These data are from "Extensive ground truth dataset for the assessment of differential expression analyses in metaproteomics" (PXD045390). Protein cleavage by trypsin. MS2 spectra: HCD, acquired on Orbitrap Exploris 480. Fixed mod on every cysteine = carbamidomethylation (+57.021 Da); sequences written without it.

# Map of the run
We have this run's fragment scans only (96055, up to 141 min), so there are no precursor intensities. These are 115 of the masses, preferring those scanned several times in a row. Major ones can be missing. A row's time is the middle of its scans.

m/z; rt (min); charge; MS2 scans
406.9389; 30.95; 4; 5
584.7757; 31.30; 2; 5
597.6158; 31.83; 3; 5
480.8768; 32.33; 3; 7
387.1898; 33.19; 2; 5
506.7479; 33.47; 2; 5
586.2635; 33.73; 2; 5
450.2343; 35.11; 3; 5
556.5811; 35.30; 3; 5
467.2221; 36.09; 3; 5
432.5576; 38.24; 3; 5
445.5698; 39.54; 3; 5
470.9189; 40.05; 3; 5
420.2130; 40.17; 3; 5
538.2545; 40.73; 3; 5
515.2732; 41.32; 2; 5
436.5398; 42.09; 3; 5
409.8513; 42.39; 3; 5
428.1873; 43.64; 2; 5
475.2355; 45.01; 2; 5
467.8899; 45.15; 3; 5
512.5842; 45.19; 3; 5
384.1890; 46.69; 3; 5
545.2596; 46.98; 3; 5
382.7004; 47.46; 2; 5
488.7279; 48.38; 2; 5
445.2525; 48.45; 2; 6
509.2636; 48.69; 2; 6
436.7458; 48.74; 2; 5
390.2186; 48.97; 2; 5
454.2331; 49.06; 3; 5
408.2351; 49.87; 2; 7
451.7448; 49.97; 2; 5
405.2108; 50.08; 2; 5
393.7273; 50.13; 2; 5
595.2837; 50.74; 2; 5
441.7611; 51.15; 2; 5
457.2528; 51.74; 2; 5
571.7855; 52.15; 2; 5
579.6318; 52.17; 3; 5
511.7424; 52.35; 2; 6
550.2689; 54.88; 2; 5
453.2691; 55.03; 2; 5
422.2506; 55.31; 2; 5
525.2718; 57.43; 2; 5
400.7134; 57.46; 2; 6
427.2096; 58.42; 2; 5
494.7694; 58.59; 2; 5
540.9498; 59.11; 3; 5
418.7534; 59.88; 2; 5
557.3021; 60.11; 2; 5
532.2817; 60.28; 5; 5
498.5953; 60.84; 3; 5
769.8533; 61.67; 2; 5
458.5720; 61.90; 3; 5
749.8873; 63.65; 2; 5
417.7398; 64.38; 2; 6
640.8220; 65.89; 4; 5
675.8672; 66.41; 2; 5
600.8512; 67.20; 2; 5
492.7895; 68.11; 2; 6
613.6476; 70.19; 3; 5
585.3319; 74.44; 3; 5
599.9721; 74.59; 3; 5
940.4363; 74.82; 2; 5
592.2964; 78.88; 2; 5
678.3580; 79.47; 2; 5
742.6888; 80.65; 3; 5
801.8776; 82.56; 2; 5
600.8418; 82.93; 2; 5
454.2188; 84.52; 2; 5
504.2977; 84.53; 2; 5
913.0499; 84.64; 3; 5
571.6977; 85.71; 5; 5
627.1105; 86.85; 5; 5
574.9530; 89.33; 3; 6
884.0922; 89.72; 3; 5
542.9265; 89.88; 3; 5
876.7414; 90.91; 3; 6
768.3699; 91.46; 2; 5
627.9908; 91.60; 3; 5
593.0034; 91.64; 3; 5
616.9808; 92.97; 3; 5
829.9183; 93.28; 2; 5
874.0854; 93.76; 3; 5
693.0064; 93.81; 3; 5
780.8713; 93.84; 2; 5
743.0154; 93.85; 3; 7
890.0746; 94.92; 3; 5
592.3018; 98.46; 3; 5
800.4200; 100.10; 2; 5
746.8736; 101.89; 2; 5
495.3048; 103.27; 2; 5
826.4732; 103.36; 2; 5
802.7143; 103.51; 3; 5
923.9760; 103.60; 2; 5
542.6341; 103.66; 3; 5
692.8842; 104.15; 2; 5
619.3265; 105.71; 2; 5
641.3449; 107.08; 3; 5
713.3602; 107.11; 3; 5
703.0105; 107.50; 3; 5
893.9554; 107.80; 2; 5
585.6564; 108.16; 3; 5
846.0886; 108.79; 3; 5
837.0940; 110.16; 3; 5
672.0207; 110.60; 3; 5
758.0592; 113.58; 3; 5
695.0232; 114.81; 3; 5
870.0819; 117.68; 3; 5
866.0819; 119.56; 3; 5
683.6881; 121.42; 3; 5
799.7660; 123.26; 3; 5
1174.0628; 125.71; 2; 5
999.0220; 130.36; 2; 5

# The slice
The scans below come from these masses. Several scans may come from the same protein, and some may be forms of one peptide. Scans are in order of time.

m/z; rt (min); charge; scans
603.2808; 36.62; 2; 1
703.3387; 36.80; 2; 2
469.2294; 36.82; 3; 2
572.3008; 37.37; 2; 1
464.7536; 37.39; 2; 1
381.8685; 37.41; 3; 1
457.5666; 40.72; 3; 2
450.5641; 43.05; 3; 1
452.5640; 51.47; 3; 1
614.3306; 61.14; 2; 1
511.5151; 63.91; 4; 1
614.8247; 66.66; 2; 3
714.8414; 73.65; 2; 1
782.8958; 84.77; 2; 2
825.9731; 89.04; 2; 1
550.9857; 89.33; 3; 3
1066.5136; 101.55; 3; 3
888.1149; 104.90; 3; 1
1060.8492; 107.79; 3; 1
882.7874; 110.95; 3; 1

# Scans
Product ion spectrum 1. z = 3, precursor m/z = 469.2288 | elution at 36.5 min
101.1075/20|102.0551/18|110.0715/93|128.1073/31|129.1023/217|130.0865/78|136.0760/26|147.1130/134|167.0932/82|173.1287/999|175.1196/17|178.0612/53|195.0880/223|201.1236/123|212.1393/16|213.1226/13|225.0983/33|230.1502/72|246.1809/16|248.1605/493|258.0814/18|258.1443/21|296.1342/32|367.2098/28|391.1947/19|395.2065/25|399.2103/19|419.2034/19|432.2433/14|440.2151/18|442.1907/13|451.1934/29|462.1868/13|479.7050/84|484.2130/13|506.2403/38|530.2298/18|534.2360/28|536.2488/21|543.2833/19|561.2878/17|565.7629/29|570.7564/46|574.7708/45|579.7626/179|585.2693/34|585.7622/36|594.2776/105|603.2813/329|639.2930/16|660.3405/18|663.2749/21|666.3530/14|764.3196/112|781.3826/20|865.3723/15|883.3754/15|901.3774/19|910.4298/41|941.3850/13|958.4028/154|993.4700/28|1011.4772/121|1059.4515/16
Suggested sequence: SIGHTEDRFDTK, probability 99%
From: Glutamate synthase [NADPH] large chain (gltB, Q1MBV9, Rhizobium johnstonii)
Interpreted peaks: [(173.1287, "a2"), (248.1605, "y2"), (603.2813, "y10^2+"), (195.0880, "int GH"), (129.1023, "y1-18"), (579.7626, "b10^2+"), (147.1130, "y1"), (201.1236, "b2"), (1011.4772, "y8"), (594.2776, "y10-18^2+"), (110.0715, "immonium H"), (167.0932, "int GH-28"), (130.0865, "y1-17"), (230.1502, "a3"), (570.7564, "b10-18^2+"), (574.7708, "y9^2+"), (910.4298, "y7"), (506.2403, "y8^2+"), (296.1342, "int GHT"), (565.7629, "y9-18^2+"), (993.4700, "y8-18"), (367.2098, "a4"), (395.2065, "b4"), (258.1443, "b3"), (101.1075, "immonium K"), (781.3826, "y6"), (391.1947, "y6^2+"), (419.2034, "int DRF"), (102.0551, "immonium E"), (440.2151, "y11^3+"), (666.3530, "y5")]

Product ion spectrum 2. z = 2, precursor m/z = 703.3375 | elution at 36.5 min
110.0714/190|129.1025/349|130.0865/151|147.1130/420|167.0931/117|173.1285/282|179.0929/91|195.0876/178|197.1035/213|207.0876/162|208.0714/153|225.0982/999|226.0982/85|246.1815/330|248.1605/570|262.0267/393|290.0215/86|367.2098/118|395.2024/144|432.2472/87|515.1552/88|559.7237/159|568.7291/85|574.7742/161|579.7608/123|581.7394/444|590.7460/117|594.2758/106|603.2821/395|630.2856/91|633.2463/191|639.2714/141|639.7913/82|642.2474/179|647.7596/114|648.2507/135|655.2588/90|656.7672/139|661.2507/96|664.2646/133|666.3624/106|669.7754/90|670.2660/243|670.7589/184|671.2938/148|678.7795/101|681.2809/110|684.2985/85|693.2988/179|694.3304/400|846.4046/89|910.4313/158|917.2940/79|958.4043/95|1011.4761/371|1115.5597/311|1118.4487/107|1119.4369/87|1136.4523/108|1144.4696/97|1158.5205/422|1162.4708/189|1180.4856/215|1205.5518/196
The same neutral mass as scan 1, in a different charge state and at about the same time. The peaks in common include scan 1's b10^2+, y1, y2, y5, y7, y8, y9^2+ and y10^2+.
Suggested sequence: SIGHTEDRFDTK, probability 99%
From: Glutamate synthase [NADPH] large chain (gltB, Q1MBV9, Rhizobium johnstonii)
Interpreted peaks: [(248.1605, "y2"), (1158.5205, "b10"), (147.1130, "y1"), (694.3304, "precursor-18^2+"), (603.2821, "y10^2+"), (1011.4761, "y8"), (129.1025, "y1-18"), (173.1285, "a2"), (1205.5518, "y10"), (110.0714, "immonium H"), (574.7742, "y9^2+"), (910.4313, "y7"), (130.0865, "y1-17"), (395.2024, "b4"), (579.7608, "b10^2+"), (367.2098, "a4"), (666.3624, "y5"), (594.2758, "y10-18^2+"), (630.2856, "b11^2+")]

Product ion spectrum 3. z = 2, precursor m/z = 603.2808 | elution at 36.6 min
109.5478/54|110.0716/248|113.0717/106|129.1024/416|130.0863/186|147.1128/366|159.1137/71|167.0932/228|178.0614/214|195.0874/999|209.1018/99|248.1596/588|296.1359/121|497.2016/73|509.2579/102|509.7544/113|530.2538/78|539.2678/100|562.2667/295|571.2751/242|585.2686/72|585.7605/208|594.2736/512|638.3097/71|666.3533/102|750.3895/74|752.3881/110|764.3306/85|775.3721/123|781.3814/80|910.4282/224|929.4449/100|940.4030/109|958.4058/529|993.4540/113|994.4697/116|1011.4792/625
Against scan 2, this peptide measures about 200.11 Da lighter. The peaks in common include scan 2's y1, y2, y5, y7 and y8. Moved by the same mass: that scan's b4 to 195.0874 (b2 here), b10 to 958.4058 (b8 here).
Suggested sequence: GHTEDRFDTK, probability 99%
From: Glutamate synthase [NADPH] large chain (gltB, Q1MBV9, Rhizobium johnstonii)
Interpreted peaks: [(195.0874, "b2"), (1011.4792, "y8"), (248.1596, "y2"), (958.4058, "b8"), (594.2736, "precursor-18^2+"), (129.1024, "y1-18"), (147.1128, "y1"), (110.0716, "immonium H"), (167.0932, "a2"), (910.4282, "y7"), (130.0863, "y1-17"), (296.1359, "b3"), (993.4540, "y8-18"), (940.4030, "b8-18"), (666.3533, "y5"), (781.3814, "y6")]

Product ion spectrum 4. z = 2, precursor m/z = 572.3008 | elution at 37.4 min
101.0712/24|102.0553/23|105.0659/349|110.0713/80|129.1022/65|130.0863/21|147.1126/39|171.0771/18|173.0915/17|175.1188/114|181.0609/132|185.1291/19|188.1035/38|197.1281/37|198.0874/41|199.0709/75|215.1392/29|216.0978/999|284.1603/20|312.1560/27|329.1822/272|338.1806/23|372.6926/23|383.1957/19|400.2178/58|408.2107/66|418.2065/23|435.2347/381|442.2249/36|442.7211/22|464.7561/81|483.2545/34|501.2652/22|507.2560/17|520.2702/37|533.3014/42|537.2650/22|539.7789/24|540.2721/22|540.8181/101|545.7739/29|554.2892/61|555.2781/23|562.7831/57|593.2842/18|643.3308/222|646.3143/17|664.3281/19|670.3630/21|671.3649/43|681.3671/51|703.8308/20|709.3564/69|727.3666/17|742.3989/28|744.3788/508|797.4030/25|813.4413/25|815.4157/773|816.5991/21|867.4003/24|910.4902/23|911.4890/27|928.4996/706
Suggested sequence: SQLATAHPYR, probability 99%
From: Glutamate synthase [NADPH] large chain (gltB, Q1MBV9, Rhizobium johnstonii)
Interpreted peaks: [(216.0978, "b2"), (815.4157, "y7"), (928.4996, "y8"), (744.3788, "y6"), (435.2347, "y3"), (329.1822, "b3"), (643.3308, "y5"), (175.1188, "y1"), (464.7561, "y8^2+"), (110.0713, "immonium H"), (199.0709, "b2-17"), (709.3564, "b7"), (408.2107, "y7^2+"), (554.2892, "b6-18"), (400.2178, "b4"), (681.3671, "a7"), (198.0874, "b2-18"), (188.1035, "a2"), (520.2702, "y9-17^2+"), (483.2545, "b5-18"), (312.1560, "b3-17"), (797.4030, "y7-18"), (101.0712, "immonium Q"), (372.6926, "y6^2+"), (338.1806, "y2"), (418.2065, "y3-17"), (555.2781, "b6-17"), (910.4902, "y8-18"), (501.2652, "b5"), (383.1957, "b4-17"), (185.1291, "int LA"), (173.0915, "int AT")]

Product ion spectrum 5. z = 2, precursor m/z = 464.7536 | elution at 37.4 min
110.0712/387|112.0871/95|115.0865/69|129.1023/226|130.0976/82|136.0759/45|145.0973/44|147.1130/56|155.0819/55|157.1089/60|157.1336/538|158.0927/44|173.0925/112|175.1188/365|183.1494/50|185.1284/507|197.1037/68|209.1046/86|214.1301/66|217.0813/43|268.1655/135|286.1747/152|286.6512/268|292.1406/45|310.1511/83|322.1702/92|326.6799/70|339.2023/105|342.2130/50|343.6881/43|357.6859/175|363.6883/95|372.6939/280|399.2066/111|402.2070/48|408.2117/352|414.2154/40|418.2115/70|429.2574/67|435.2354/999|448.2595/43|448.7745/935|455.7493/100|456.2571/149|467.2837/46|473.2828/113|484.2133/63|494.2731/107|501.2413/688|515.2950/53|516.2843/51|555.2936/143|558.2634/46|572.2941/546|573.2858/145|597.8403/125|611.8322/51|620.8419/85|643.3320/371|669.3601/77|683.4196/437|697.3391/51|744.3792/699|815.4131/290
Against scan 4, the neutral mass is about 215.09 Da lighter. Recurring here: scan 4's y1, y3, y5, y6, y6^2+, y7 and y7^2+. Moved by the same mass: that scan's b4 to 185.1284 (b2 here), b5 to 286.1747 (b3 here), b7 to 494.2731 (b5 here).
Suggested sequence: LATAHPYR, probability 99%
From: Glutamate synthase [NADPH] large chain (gltB, Q1MBV9, Rhizobium johnstonii)
Interpreted peaks: [(435.2354, "y3"), (744.3792, "y6"), (572.2941, "y4"), (157.1336, "a2"), (185.1284, "b2"), (110.0712, "immonium H"), (643.3320, "y5"), (175.1188, "y1"), (408.2117, "y7^2+"), (815.4131, "y7"), (372.6939, "y6^2+"), (286.6512, "y4^2+"), (286.1747, "b3"), (268.1655, "b3-18"), (173.0925, "int AT"), (399.2066, "y7-18^2+"), (494.2731, "b5"), (339.2023, "b4-18"), (455.7493, "precursor-18^2+"), (112.0871, "immonium R-17"), (363.6883, "y6-18^2+"), (322.1702, "y5^2+"), (209.1046, "int AH"), (310.1511, "int TAH"), (418.2115, "y3-17"), (157.1089, "y1-18"), (155.0819, "int AT-18"), (292.1406, "int TAH-18"), (136.0759, "immonium Y"), (145.0973, "int AT-28"), (158.0927, "y1-17")]

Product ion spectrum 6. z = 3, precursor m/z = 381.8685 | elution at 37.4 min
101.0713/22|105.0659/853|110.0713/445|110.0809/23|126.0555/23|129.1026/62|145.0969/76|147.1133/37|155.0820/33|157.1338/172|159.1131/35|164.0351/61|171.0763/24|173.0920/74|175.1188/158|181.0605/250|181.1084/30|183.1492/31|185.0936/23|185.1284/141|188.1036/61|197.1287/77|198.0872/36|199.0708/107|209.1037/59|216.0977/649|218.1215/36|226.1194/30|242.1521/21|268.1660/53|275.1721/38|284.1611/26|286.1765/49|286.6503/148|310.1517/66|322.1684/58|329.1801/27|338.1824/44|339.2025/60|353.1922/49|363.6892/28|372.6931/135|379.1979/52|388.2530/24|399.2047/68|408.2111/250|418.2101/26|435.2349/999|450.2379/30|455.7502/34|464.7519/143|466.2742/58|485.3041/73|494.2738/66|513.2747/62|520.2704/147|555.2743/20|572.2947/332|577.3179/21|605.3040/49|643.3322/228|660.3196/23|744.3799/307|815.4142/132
The same neutral mass as scan 4, at another charge and at about the same time. Recurring here: scan 4's y2, y3, y5, y6, y6^2+, y7, y7^2+ and y8^2+.
Suggested sequence: SQLATAHPYR, probability 99%
From: Glutamate synthase [NADPH] large chain (gltB, Q1MBV9, Rhizobium johnstonii)
Interpreted peaks: [(435.2349, "y3"), (216.0977, "b2"), (110.0713, "immonium H"), (572.2947, "precursor^2+"), (744.3799, "y6"), (408.2111, "y7^2+"), (643.3322, "y5"), (157.1338, "int LA-28"), (175.1188, "y1"), (286.6503, "y4^2+"), (520.2704, "y9-17^2+"), (464.7519, "y8^2+"), (185.1284, "int LA"), (372.6931, "y6^2+"), (815.4142, "y7"), (199.0708, "b2-17"), (145.0969, "int AT-28"), (173.0920, "int AT"), (399.2047, "y7-18^2+"), (310.1517, "int TAH"), (188.1036, "a2"), (209.1037, "int AH"), (322.1684, "y5^2+"), (268.1660, "int LAT-18"), (286.1765, "int LAT"), (338.1824, "y2"), (198.0872, "b2-18"), (218.1215, "y3^2+"), (455.7502, "y8-18^2+"), (155.0820, "int AT-18"), (181.1084, "int AH-28"), (363.6892, "y6-18^2+"), (329.1801, "b3"), (418.2101, "y3-17"), (101.0713, "immonium Q"), (242.1521, "int QL"), (555.2743, "b6-17")]
Probable second peptide in the scan: VREQM(+15.99)PIGAK (3+), giving y1 147.1133, y3 275.1721, y4 388.2530, y5 485.3041, b4 513.2747

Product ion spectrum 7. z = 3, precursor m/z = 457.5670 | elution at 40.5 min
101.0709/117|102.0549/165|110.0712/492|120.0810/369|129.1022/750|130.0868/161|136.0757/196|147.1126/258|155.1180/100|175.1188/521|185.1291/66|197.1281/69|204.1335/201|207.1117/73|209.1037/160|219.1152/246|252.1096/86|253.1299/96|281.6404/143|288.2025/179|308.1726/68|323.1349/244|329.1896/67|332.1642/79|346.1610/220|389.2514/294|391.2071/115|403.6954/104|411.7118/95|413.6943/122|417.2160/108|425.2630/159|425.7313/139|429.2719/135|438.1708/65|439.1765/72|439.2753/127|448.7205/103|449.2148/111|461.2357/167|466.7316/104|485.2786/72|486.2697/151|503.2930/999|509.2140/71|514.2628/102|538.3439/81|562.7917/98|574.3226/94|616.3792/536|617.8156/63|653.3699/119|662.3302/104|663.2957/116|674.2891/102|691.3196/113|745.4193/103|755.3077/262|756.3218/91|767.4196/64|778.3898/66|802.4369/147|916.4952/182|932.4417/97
Suggested sequence: M(+15.99)VAHNGEINTLR, probability 99%
From: Glutamate synthase [NADPH] large chain (gltB, Q1MBV9, Rhizobium johnstonii)
Interpreted peaks: [(503.2930, "y4"), (616.3792, "y5"), (175.1188, "y1"), (110.0712, "immonium H"), (389.2514, "y3"), (755.3077, "b7"), (219.1152, "a2"), (916.4952, "y8"), (288.2025, "y2"), (102.0549, "immonium E"), (486.2697, "y4-17"), (802.4369, "y7"), (391.2071, "b4-64"), (691.3196, "b7-64"), (745.4193, "y6"), (562.7917, "y10^2+"), (485.2786, "y4-18"), (308.1726, "int VAH"), (438.1708, "int HNGE")]

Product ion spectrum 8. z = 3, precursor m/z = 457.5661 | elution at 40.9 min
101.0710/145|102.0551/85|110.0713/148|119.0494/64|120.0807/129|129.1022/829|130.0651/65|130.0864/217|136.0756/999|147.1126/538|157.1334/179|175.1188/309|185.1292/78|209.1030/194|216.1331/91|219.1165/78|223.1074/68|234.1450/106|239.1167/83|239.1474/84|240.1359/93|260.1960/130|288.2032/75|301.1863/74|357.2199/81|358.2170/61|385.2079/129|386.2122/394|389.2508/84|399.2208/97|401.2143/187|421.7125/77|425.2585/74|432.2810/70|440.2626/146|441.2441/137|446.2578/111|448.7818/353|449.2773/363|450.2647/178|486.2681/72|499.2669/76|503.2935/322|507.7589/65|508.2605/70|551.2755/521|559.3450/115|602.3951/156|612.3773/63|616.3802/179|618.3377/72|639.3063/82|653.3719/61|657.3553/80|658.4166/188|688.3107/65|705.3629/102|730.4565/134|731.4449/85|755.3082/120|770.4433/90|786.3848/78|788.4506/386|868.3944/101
Same precursor as scan 7 and at about the same time. Shared peaks include scan 7's b7, y1, y2, y3, y4 and y5.
Suggested sequence: M(+15.99)VAHNGEINTLR, probability 90%
From: Glutamate synthase [NADPH] large chain (gltB, Q1MBV9, Rhizobium johnstonii)
Interpreted peaks: [(503.2935, "y4"), (175.1188, "y1"), (616.3802, "y5"), (110.0713, "immonium H"), (755.3082, "b7"), (868.3944, "b8"), (102.0551, "immonium E"), (389.2508, "y3"), (219.1165, "a2"), (288.2032, "y2"), (486.2681, "y4-17")]

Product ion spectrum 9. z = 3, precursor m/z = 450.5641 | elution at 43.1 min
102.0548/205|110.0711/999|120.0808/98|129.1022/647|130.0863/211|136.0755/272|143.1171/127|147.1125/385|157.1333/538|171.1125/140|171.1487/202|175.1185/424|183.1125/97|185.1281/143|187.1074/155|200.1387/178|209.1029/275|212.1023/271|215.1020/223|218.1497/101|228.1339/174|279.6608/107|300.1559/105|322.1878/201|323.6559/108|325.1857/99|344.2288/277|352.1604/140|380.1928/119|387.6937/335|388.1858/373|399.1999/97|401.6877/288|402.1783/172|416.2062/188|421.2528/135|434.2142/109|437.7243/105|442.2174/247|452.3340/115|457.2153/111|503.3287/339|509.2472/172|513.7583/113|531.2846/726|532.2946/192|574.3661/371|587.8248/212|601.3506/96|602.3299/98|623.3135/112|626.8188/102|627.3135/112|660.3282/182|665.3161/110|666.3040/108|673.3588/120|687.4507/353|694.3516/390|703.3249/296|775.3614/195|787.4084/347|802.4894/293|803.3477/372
Suggested sequence: PNILDHEGAANAK, probability 99%
From: Glutamate synthase [NADPH] large chain (gltB, Q1MBV9, Rhizobium johnstonii)
Interpreted peaks: [(110.0711, "immonium H"), (531.2846, "y6"), (129.1022, "y1-18"), (147.1125, "y1"), (401.6877, "b7-17^2+"), (212.1023, "b2"), (130.0863, "y1-17"), (102.0548, "immonium E"), (660.3282, "y7"), (200.1387, "y2-18"), (626.8188, "y12^2+"), (218.1497, "y2"), (325.1857, "b3"), (399.1999, "y8^2+")]

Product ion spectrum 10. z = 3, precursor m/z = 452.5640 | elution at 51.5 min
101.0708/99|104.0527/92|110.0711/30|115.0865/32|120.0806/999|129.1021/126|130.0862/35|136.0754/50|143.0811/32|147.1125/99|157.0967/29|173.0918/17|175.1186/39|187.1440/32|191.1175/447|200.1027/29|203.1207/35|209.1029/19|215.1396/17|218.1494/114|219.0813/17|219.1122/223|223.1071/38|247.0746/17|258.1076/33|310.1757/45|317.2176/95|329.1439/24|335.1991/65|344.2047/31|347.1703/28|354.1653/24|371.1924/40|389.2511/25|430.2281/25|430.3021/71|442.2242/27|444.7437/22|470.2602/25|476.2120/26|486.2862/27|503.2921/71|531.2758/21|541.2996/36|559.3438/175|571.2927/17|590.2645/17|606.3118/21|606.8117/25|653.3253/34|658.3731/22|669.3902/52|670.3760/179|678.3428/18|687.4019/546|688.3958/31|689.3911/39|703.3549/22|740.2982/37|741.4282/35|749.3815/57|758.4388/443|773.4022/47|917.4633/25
Suggested sequence: MVAHN(+0.98)GEINTLR, probability 40%; or something else, probability 60%
From: Glutamate synthase [NADPH] large chain (gltB, Q1MBV9, Rhizobium johnstonii), if the peptide is right
Interpreted peaks: [(104.0527, "immonium M"), (503.2921, "y4"), (175.1186, "y1"), (740.2982, "b7"), (203.1207, "a2"), (110.0711, "immonium H"), (917.4633, "y8"), (389.2511, "y3"), (678.3428, "precursor^2+")]

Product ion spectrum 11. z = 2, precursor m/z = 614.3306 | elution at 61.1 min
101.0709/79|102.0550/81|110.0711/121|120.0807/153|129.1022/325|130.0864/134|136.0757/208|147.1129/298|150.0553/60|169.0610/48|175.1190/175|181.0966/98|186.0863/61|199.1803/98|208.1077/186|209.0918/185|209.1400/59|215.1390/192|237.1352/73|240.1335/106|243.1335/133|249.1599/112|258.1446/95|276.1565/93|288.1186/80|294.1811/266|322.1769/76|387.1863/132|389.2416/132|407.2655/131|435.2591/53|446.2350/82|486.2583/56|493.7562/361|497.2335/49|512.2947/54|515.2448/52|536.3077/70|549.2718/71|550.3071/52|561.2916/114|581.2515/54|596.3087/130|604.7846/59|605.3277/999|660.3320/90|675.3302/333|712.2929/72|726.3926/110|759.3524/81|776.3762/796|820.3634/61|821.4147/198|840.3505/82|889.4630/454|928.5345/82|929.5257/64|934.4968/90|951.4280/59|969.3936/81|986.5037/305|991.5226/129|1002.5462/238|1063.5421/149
Suggested sequence: QPILTNGDLEK, probability 99%
From: Glutamate synthase [NADPH] large chain (gltB, Q1MBV9, Rhizobium johnstonii)
Interpreted peaks: [(605.3277, "precursor-18^2+"), (776.3762, "y7"), (889.4630, "y8"), (675.3302, "y6"), (129.1022, "y1-18"), (147.1129, "y1"), (1002.5462, "y9"), (821.4147, "b8-18"), (215.1390, "int LT"), (208.1077, "b2-18"), (209.0918, "b2-17"), (1063.5421, "b10-18"), (130.0864, "y1-17"), (243.1335, "int LE"), (389.2416, "y3"), (561.2916, "y5"), (258.1446, "y2-18"), (276.1565, "y2"), (934.4968, "b9-18"), (759.3524, "y7-17"), (102.0550, "immonium E"), (101.0709, "a1"), (322.1769, "b3-17"), (536.3077, "b5-17"), (486.2583, "y4-18"), (435.2591, "b4-17"), (550.3071, "y10^2+")]

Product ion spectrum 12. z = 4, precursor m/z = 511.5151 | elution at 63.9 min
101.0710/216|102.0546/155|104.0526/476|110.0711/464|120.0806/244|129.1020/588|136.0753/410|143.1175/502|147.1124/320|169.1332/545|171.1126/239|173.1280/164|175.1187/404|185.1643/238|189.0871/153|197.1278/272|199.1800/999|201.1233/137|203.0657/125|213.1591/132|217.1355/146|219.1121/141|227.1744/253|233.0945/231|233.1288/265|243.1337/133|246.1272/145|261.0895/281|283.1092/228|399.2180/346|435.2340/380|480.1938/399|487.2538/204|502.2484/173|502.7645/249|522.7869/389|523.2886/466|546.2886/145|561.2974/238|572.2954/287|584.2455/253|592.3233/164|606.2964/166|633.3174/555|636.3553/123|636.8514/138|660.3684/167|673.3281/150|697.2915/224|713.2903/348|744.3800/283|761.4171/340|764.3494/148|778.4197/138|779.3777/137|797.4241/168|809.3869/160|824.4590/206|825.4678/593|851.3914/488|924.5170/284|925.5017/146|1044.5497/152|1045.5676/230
Relative to scan 4, the neutral mass is about 899.44 Da heavier. Recurring here: that scan's y1, y3 and y6.
Suggested sequence: IISDDEVKSQLATAHPYR, probability 90%
From: Glutamate synthase [NADPH] large chain (gltB, Q1MBV9, Rhizobium johnstonii)
Interpreted peaks: [(199.1800, "a2"), (110.0711, "immonium H"), (136.0753, "immonium Y"), (175.1187, "y1"), (435.2340, "y3"), (572.2954, "y4"), (744.3800, "y6"), (227.1744, "b2"), (101.0710, "immonium Q"), (606.2964, "y16^3+"), (102.0546, "immonium E"), (636.8514, "y11^2+ iso1"), (636.3553, "y11^2+")]

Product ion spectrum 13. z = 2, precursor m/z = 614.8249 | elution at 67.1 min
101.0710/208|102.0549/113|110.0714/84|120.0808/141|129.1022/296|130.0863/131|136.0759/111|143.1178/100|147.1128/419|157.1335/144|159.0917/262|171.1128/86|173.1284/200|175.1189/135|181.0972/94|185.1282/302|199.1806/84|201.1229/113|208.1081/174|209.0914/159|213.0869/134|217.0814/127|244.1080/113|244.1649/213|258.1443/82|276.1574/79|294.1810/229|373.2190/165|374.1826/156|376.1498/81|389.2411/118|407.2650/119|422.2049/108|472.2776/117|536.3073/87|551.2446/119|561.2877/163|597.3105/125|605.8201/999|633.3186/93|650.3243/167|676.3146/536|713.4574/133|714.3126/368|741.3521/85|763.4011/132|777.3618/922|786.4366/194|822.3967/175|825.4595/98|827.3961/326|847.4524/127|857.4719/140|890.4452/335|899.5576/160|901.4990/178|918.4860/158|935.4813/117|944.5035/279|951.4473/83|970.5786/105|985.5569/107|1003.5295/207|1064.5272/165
Against scan 11, the neutral mass is about 0.99 Da heavier. Recurring here: scan 11's y1, y2, y3 and y5. Shifted by that mass: scan 11's y6 to 676.3146, y7 to 777.3618, y8 to 890.4452, y9 to 1003.5295.
Suggested sequence: QPILTN(+0.98)GDLEK, probability 99%
From: Glutamate synthase [NADPH] large chain (gltB, Q1MBV9, Rhizobium johnstonii)
Interpreted peaks: [(605.8201, "precursor-18^2+"), (777.3618, "y7"), (676.3146, "y6"), (147.1128, "y1"), (890.4452, "y8"), (129.1022, "y1-18"), (101.0710, "a1"), (1003.5295, "y9"), (822.3967, "b8-18"), (208.1081, "b2-18"), (1064.5272, "b10-18"), (561.2877, "y5"), (209.0914, "b2-17"), (130.0863, "y1-17"), (217.0814, "int TN(+0.98)"), (389.2411, "y3"), (935.4813, "b9-18"), (102.0549, "immonium E"), (536.3073, "b5-17"), (258.1443, "y2-18"), (276.1574, "y2")]

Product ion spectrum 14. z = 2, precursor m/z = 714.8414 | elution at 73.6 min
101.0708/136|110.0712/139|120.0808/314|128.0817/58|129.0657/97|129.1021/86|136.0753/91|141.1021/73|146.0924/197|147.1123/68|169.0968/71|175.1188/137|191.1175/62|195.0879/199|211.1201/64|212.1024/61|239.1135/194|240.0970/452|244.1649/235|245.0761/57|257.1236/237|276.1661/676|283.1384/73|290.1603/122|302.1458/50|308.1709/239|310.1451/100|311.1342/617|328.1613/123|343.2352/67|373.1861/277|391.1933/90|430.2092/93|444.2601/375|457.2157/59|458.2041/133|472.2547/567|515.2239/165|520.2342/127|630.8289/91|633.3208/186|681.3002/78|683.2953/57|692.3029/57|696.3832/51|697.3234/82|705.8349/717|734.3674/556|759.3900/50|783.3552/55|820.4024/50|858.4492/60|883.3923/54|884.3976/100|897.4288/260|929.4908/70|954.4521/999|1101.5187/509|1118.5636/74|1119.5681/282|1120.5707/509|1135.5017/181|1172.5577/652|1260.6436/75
Suggested sequence: QQAFGYTLEDTR, probability 99%
From: Glutamate synthase [NADPH] large chain (gltB, Q1MBV9, Rhizobium johnstonii)
Interpreted peaks: [(954.4521, "y8"), (705.8349, "precursor-18^2+"), (276.1661, "y2"), (1172.5577, "y10"), (311.1342, "b3-17"), (734.3674, "y6"), (1101.5187, "y9"), (240.0970, "b2-17"), (120.0808, "immonium F"), (373.1861, "y3-18"), (897.4288, "y7"), (257.1236, "b2"), (239.1135, "b2-18"), (633.3208, "y5"), (1135.5017, "b10-18"), (515.2239, "b5-17"), (175.1188, "y1"), (101.0708, "a1"), (458.2041, "b4-17"), (520.2342, "y4"), (328.1613, "b3"), (136.0753, "immonium Y"), (391.1933, "y3"), (457.2157, "b4-18"), (245.0761, "int ED")]

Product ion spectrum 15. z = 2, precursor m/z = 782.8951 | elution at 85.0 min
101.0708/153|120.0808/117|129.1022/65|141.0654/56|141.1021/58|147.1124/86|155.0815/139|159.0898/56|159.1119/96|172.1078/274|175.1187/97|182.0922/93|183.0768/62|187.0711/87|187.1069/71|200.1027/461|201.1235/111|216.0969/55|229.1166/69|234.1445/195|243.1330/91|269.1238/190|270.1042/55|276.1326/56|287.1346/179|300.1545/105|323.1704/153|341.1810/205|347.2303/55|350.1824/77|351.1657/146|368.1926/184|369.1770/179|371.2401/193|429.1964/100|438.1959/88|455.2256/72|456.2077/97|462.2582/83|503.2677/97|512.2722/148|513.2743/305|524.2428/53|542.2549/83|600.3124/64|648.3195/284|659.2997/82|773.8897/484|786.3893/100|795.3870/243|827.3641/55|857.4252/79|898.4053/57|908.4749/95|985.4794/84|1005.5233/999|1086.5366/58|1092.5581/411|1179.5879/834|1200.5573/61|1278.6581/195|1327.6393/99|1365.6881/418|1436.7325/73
Suggested sequence: QASVSSPLFGEDISK, probability 99%
From: Glutamate synthase [NADPH] large chain (gltB, Q1MBV9, Rhizobium johnstonii)
Interpreted peaks: [(1005.5233, "y9"), (1179.5879, "y11"), (773.8897, "precursor-18^2+"), (200.1027, "b2"), (1365.6881, "y13"), (1092.5581, "y10"), (648.3195, "y6"), (172.1078, "a2"), (795.3870, "y7"), (234.1445, "y2"), (1278.6581, "y12"), (269.1238, "b3-18"), (368.1926, "b4-18"), (369.1770, "b4-17"), (287.1346, "b3"), (101.0708, "a1"), (120.0808, "immonium F"), (201.1235, "int IS"), (503.2677, "y9^2+"), (456.2077, "b5-17"), (159.1119, "int SV-28"), (908.4749, "y8"), (182.0922, "b2-18"), (187.0711, "int GE"), (147.1124, "y1"), (542.2549, "b6-18"), (462.2582, "y4"), (659.2997, "int PLFGED"), (1436.7325, "y14"), (455.2256, "b5-18"), (187.1069, "int SV"), (229.1166, "int DI"), (129.1022, "y1-18"), (183.0768, "b2-17"), (1200.5573, "b12-18"), (347.2303, "y3")]

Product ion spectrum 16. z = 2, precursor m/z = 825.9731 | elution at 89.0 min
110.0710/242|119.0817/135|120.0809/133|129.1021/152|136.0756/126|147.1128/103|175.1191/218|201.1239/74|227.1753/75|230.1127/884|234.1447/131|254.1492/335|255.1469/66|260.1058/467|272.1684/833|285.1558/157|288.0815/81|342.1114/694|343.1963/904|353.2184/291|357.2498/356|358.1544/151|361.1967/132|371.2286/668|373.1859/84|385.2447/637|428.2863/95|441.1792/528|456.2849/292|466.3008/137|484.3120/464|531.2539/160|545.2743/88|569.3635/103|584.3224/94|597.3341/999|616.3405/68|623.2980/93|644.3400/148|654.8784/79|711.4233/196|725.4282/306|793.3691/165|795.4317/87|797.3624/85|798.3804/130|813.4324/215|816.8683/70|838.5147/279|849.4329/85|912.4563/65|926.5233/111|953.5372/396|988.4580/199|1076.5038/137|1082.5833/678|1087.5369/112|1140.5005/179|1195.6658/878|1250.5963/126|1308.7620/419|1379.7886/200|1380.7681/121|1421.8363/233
Suggested sequence: TQLILEDLKPVEPR, probability 99%
From: Glutamate synthase [NADPH] large chain (gltB, Q1MBV9, Rhizobium johnstonii)
Interpreted peaks: [(597.3341, "y5"), (343.1963, "b3"), (230.1127, "b2"), (1195.6658, "y10"), (272.1684, "y2"), (1082.5833, "y9"), (1308.7620, "y11"), (953.5372, "y8"), (725.4282, "y6"), (456.2849, "b4"), (838.5147, "y7"), (1421.8363, "y12"), (175.1191, "y1"), (813.4324, "b7"), (1379.7886, "b12"), (711.4233, "y12^2+"), (926.5233, "b8"), (569.3635, "b5"), (428.2863, "a4"), (795.4317, "b7-18"), (654.8784, "y11^2+"), (227.1753, "int LI"), (255.1469, "y2-17")]

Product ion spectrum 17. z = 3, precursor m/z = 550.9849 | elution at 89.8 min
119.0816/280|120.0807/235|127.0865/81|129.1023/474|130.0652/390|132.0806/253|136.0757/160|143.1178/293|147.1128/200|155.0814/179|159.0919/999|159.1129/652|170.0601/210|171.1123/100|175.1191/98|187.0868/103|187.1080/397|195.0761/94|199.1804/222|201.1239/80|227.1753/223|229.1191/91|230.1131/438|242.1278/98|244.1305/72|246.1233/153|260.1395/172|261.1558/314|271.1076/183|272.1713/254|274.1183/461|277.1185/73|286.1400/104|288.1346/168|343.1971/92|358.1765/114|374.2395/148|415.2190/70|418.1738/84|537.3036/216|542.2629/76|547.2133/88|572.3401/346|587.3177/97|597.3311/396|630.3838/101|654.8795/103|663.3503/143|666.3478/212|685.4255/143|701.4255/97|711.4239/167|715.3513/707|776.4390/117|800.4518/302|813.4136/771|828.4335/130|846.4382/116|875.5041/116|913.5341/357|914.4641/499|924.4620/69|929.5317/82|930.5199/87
Same neutral mass as scan 16, at another charge. Shared peaks include that scan's b2, b3, y1, y2, y5, y11^2+ and y12^2+.
Suggested sequence: TQLILEDLKPVEPR, probability 90%
From: Glutamate synthase [NADPH] large chain (gltB, Q1MBV9, Rhizobium johnstonii)
Interpreted peaks: [(230.1131, "b2"), (597.3311, "y5"), (272.1713, "y2"), (711.4239, "y12^2+"), (654.8795, "y11^2+"), (175.1191, "y1"), (343.1971, "b3")]
Probable second peptide in the scan: WTFEYLNK (2+), giving y1 147.1128, y2 261.1558, b2 288.1346, y3 374.2395, y4 537.3036, y5 666.3478, y6 813.4136, y7 914.4641

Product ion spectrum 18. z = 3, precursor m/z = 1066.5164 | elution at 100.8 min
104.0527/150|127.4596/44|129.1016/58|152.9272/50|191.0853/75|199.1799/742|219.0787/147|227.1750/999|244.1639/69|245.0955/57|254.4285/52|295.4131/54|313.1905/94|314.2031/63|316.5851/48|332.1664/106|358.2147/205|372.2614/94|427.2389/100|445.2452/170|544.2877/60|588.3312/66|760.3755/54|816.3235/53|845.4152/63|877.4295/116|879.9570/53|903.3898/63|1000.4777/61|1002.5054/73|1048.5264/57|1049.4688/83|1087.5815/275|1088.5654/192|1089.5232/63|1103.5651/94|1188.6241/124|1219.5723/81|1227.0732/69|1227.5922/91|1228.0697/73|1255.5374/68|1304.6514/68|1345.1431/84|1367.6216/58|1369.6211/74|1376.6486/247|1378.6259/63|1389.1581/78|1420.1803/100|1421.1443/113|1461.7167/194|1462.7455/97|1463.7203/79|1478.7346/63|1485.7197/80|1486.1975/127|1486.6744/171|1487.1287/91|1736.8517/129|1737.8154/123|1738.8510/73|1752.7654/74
Suggested sequence: ILMSPMATTGQEAIGSM(+15.99)GTDTPISAMSEKPK isolated at M+1, probability 45%; or ILMSPM(+15.99)ATTGQEAIGSMGTDTPISAMSEKPK isolated at M+1, probability 40%
Positional isomers that this scan does not fully resolve.
From: Glutamate synthase [NADPH] large chain (gltB, Q1MBV9, Rhizobium johnstonii)
Interpreted peaks (top candidate): [(227.1750, "b2"), (199.1799, "a2"), (1087.5815, "y10"), (1376.6486, "y27^2+"), (358.2147, "b3"), (1461.7167, "y14"), (445.2452, "b4"), (104.0527, "immonium M"), (219.0787, "int MS"), (1188.6241, "y11"), (877.4295, "y8"), (1420.1803, "y28^2+"), (427.2389, "b4-18"), (372.2614, "y3"), (191.0853, "int MS-28"), (1227.0732, "y24^2+"), (244.1639, "y2"), (588.3312, "y5"), (845.4152, "b8"), (544.2877, "y10^2+"), (129.1016, "y1-18"), (1367.6216, "y27-18^2+")]

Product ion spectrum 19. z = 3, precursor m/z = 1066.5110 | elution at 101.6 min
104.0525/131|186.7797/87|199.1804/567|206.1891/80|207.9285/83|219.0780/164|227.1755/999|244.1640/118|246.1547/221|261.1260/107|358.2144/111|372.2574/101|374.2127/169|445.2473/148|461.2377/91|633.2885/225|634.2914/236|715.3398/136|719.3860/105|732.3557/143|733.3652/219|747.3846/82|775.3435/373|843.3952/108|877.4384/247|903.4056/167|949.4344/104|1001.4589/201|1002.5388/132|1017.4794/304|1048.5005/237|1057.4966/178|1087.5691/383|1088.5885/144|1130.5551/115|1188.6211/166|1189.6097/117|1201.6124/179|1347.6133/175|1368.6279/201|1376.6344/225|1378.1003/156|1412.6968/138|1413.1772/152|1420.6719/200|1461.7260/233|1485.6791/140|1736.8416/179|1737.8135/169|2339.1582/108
Suggested sequence: ILMSPM(+15.99)ATTGQEAIGSMGTDTPISAMSEKPK isolated at M+1, probability 75%; or ILMSPMATTGQEAIGSM(+15.99)GTDTPISAMSEKPK isolated at M+1, probability 10%; or ILM(+15.99)SPMATTGQEAIGSMGTDTPISAMSEKPK isolated at M+1, probability 5%
Positional isomers that this scan does not fully resolve.
From: Glutamate synthase [NADPH] large chain (gltB, Q1MBV9, Rhizobium johnstonii)
Interpreted peaks (top candidate): [(227.1755, "b2"), (199.1804, "a2"), (1087.5691, "y10"), (877.4384, "y8"), (1461.7260, "y14"), (1376.6344, "y27^2+"), (1001.4589, "b10-18"), (1736.8416, "y17"), (1347.6133, "b13"), (1188.6211, "y11"), (219.0780, "int MS"), (445.2473, "b4"), (1485.6791, "y29^2+"), (104.0525, "immonium M"), (244.1640, "y2"), (358.2144, "b3"), (843.3952, "b8-18"), (719.3860, "y6"), (372.2574, "y3")]

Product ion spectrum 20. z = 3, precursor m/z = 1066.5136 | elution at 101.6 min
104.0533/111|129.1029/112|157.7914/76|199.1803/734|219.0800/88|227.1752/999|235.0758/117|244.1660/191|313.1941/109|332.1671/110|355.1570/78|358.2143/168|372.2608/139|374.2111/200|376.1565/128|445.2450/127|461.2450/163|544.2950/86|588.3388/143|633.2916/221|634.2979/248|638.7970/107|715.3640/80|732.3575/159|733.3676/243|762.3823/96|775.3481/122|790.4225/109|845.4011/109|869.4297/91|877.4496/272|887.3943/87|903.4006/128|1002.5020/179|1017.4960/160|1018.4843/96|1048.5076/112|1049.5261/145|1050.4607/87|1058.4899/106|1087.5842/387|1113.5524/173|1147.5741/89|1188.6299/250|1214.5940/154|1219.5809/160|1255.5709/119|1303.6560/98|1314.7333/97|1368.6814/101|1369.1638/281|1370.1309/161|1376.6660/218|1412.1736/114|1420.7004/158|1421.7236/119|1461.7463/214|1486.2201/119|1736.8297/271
Suggested sequence: ILM(+15.99)SPMATTGQEAIGSMGTDTPISAMSEKPK isolated at M+1, probability 70%; or ILMSPM(+15.99)ATTGQEAIGSMGTDTPISAMSEKPK isolated at M+1, probability 15%; or something else, probability 15%
Positional isomers that this scan does not fully resolve.
From: Glutamate synthase [NADPH] large chain (gltB, Q1MBV9, Rhizobium johnstonii)
Interpreted peaks (top candidate): [(227.1752, "b2"), (199.1803, "a2"), (1087.5842, "y10"), (877.4496, "y8"), (1736.8297, "y17"), (1188.6299, "y11"), (1461.7463, "y14"), (374.2111, "b3"), (244.1660, "y2"), (461.2450, "b4"), (588.3388, "y5"), (372.2608, "y3"), (235.0758, "int M(+15.99)S"), (1412.1736, "y28^2+"), (129.1029, "y1-18"), (104.0533, "immonium M"), (790.4225, "y7"), (1303.6560, "y12"), (219.0800, "int SM"), (544.2950, "y10^2+")]

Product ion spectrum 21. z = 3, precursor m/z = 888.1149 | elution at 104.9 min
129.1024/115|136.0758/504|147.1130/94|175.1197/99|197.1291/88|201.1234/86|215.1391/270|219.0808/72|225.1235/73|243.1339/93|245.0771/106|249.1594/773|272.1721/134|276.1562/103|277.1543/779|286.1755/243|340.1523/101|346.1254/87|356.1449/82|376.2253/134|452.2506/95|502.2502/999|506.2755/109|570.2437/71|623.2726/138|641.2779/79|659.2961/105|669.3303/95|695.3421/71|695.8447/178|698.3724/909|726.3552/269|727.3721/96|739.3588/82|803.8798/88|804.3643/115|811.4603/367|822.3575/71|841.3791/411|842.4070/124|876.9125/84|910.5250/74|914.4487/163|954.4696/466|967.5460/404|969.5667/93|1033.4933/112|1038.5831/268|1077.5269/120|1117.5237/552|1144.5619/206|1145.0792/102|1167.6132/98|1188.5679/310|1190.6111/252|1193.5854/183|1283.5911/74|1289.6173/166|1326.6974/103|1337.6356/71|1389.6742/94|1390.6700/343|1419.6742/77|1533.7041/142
Suggested sequence: YLVTDDDRVIM(+15.99)ASEAGVLPVPEEK, probability 99%
From: Glutamate synthase [NADPH] large chain (gltB, Q1MBV9, Rhizobium johnstonii)
Interpreted peaks: [(502.2502, "y4"), (698.3724, "y6"), (277.1543, "b2"), (249.1594, "a2"), (136.0758, "immonium Y"), (967.5460, "y9"), (811.4603, "y7"), (1390.6700, "b12-18"), (1038.5831, "y10"), (1190.6111, "b10"), (1193.5854, "y22^2+"), (695.8447, "b12-18^2+"), (376.2253, "b3"), (1077.5269, "b9"), (129.1024, "y1-18"), (804.3643, "b14-17^2+"), (276.1562, "y2"), (1167.6132, "y11"), (669.3303, "b11^2+"), (147.1130, "y1"), (197.1291, "int PV"), (803.8798, "b14-18^2+"), (201.1234, "int VT"), (876.9125, "b16^2+"), (356.1449, "int PEE"), (739.3588, "b13-18^2+"), (910.5250, "y8"), (219.0808, "int M(+15.99)A"), (822.3575, "b7"), (1337.6356, "b11")]
Probable second peptide in the scan: EIDETAYIDGYSFPR (2+), giving y1 175.1197, b2 243.1339, y2 272.1721, y4 506.2755, y6 726.3552, y7 841.3791, y8 954.4696, y10 1188.5679, y11 1289.6173

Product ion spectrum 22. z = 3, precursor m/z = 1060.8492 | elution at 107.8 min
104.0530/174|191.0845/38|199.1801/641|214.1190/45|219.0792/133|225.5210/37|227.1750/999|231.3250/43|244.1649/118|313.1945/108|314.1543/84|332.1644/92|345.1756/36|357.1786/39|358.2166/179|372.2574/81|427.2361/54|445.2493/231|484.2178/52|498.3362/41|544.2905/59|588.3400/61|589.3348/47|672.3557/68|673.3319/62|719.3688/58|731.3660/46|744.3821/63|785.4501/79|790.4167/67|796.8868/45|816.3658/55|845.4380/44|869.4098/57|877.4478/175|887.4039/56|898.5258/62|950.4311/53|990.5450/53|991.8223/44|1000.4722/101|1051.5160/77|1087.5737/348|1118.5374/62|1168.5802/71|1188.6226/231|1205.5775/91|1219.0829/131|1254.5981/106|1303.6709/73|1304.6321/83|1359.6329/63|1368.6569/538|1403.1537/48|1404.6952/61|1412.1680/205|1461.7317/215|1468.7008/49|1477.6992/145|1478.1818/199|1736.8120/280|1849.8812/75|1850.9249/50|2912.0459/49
Suggested sequence: ILMSPMATTGQEAIGSMGTDTPISAMSEKPK, probability 99%
From: Glutamate synthase [NADPH] large chain (gltB, Q1MBV9, Rhizobium johnstonii)
Interpreted peaks: [(227.1750, "b2"), (199.1801, "a2"), (1368.6569, "y27^2+"), (1087.5737, "y10"), (1736.8120, "y17"), (445.2493, "b4"), (1188.6226, "y11"), (1461.7317, "y14"), (1412.1680, "y28^2+"), (358.2166, "b3"), (877.4478, "y8"), (104.0530, "immonium M"), (1477.6992, "y29^2+"), (219.0792, "int MS"), (1219.0829, "y24^2+"), (244.1649, "y2"), (1254.5981, "y25^2+"), (332.1644, "int LMS"), (314.1543, "int LMS-18"), (372.2574, "y3"), (1849.8812, "y18"), (1303.6709, "y12"), (1168.5802, "y23^2+"), (790.4167, "y7"), (1359.6329, "y27-18^2+"), (744.3821, "b7"), (673.3319, "b6"), (1404.6952, "y13"), (588.3400, "y5"), (544.2905, "y10^2+"), (719.3688, "y6"), (427.2361, "b4-18"), (990.5450, "y9"), (1468.7008, "y29-18^2+"), (1403.1537, "y28-18^2+"), (731.3660, "y14^2+"), (796.8868, "y15^2+"), (845.4380, "b8"), (191.0845, "int MS-28"), (345.1756, "int SEK")]

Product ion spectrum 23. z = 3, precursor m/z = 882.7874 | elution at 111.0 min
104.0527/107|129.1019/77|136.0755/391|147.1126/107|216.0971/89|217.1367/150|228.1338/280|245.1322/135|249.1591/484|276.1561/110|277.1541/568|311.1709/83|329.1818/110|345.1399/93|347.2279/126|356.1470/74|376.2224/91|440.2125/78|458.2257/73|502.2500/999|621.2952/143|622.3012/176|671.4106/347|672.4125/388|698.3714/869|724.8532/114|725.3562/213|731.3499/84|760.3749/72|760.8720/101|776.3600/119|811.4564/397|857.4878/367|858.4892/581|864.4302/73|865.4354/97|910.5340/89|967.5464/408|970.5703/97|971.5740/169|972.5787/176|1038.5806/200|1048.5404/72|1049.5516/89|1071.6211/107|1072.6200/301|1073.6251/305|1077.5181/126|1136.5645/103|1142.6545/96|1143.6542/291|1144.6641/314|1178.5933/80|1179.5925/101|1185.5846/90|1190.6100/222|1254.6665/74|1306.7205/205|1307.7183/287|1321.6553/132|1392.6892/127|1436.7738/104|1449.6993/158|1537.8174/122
Compared with scan 21, this peptide measures about 15.98 Da lighter. Recurring here: that scan's y1, y2, y4, y6, y7, y8, y9 and y10. Shifted by that mass, divided by the ion's charge: scan 21's b11 to 1321.6553, y22^2+ to 1185.5846.
Suggested sequence: YLVTDDDRVIMASEAGVLPVPEEK, probability 99%
From: Glutamate synthase [NADPH] large chain (gltB, Q1MBV9, Rhizobium johnstonii)
Interpreted peaks: [(502.2500, "y4"), (698.3714, "y6"), (277.1541, "b2"), (249.1591, "a2"), (967.5464, "y9"), (811.4564, "y7"), (136.0755, "immonium Y"), (1190.6100, "b10"), (1038.5806, "y10"), (217.1367, "int IM-28"), (245.1322, "int IM"), (1321.6553, "b11"), (1392.6892, "b12"), (1077.5181, "b9"), (276.1561, "y2"), (147.1126, "y1"), (104.0527, "immonium M"), (345.1399, "int SEAG"), (376.2224, "b3"), (1185.5846, "y22^2+"), (910.5340, "y8"), (731.3499, "b13-18^2+"), (129.1019, "y1-18"), (1254.6665, "y12"), (356.1470, "int PEE")]
Probable second peptide in the scan: INTEYATIWPNITVK (2+), giving b2 228.1338, b3 329.1818, y3 347.2279, b4 458.2257, y6 671.4106, y7 857.4878, y8 970.5703, y9 1071.6211, y10 1142.6545

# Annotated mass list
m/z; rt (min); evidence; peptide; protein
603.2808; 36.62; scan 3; GHTEDRFDTK; gltB
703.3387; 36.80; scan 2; SIGHTEDRFDTK; gltB
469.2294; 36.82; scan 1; SIGHTEDRFDTK; gltB
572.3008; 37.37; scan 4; SQLATAHPYR; gltB
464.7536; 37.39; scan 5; LATAHPYR; gltB
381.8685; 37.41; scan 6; SQLATAHPYR; gltB
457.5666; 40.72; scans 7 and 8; M(+15.99)VAHNGEINTLR; gltB
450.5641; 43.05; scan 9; PNILDHEGAANAK; gltB
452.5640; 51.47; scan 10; MVAHN(+0.98)GEINTLR (only a guess); gltB, if the peptide is right
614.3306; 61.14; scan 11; QPILTNGDLEK; gltB
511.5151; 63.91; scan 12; IISDDEVKSQLATAHPYR; gltB
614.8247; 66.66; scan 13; QPILTN(+0.98)GDLEK; gltB
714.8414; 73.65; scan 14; QQAFGYTLEDTR; gltB
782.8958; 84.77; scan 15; QASVSSPLFGEDISK; gltB
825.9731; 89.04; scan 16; TQLILEDLKPVEPR; gltB
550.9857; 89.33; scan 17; TQLILEDLKPVEPR; gltB
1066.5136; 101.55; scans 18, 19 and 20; ILMSPM(+15.99)ATTGQEAIGSMGTDTPISAMSEKPK isolated at M+1 (site uncertain); gltB
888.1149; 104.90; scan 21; YLVTDDDRVIM(+15.99)ASEAGVLPVPEEK; gltB
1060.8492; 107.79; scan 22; ILMSPMATTGQEAIGSMGTDTPISAMSEKPK; gltB
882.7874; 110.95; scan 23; YLVTDDDRVIMASEAGVLPVPEEK; gltB

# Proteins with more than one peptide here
- Scans 1, 2, 3, 4, 5, 6, 7, 8, 9, 11, 12, 13, 14, 15, 16, 17, 18, 19, 20, 21, 22 and 23: 13 peptides of Glutamate synthase [NADPH] large chain (gltB, Q1MBV9, Rhizobium johnstonii). These scans cover residues 278-289, 299-313, 406-429, 451-468, 474-487, 499-541, 578-590, 596-606 and 609-620 of its 1573 residues. Scan 10 may belong here too.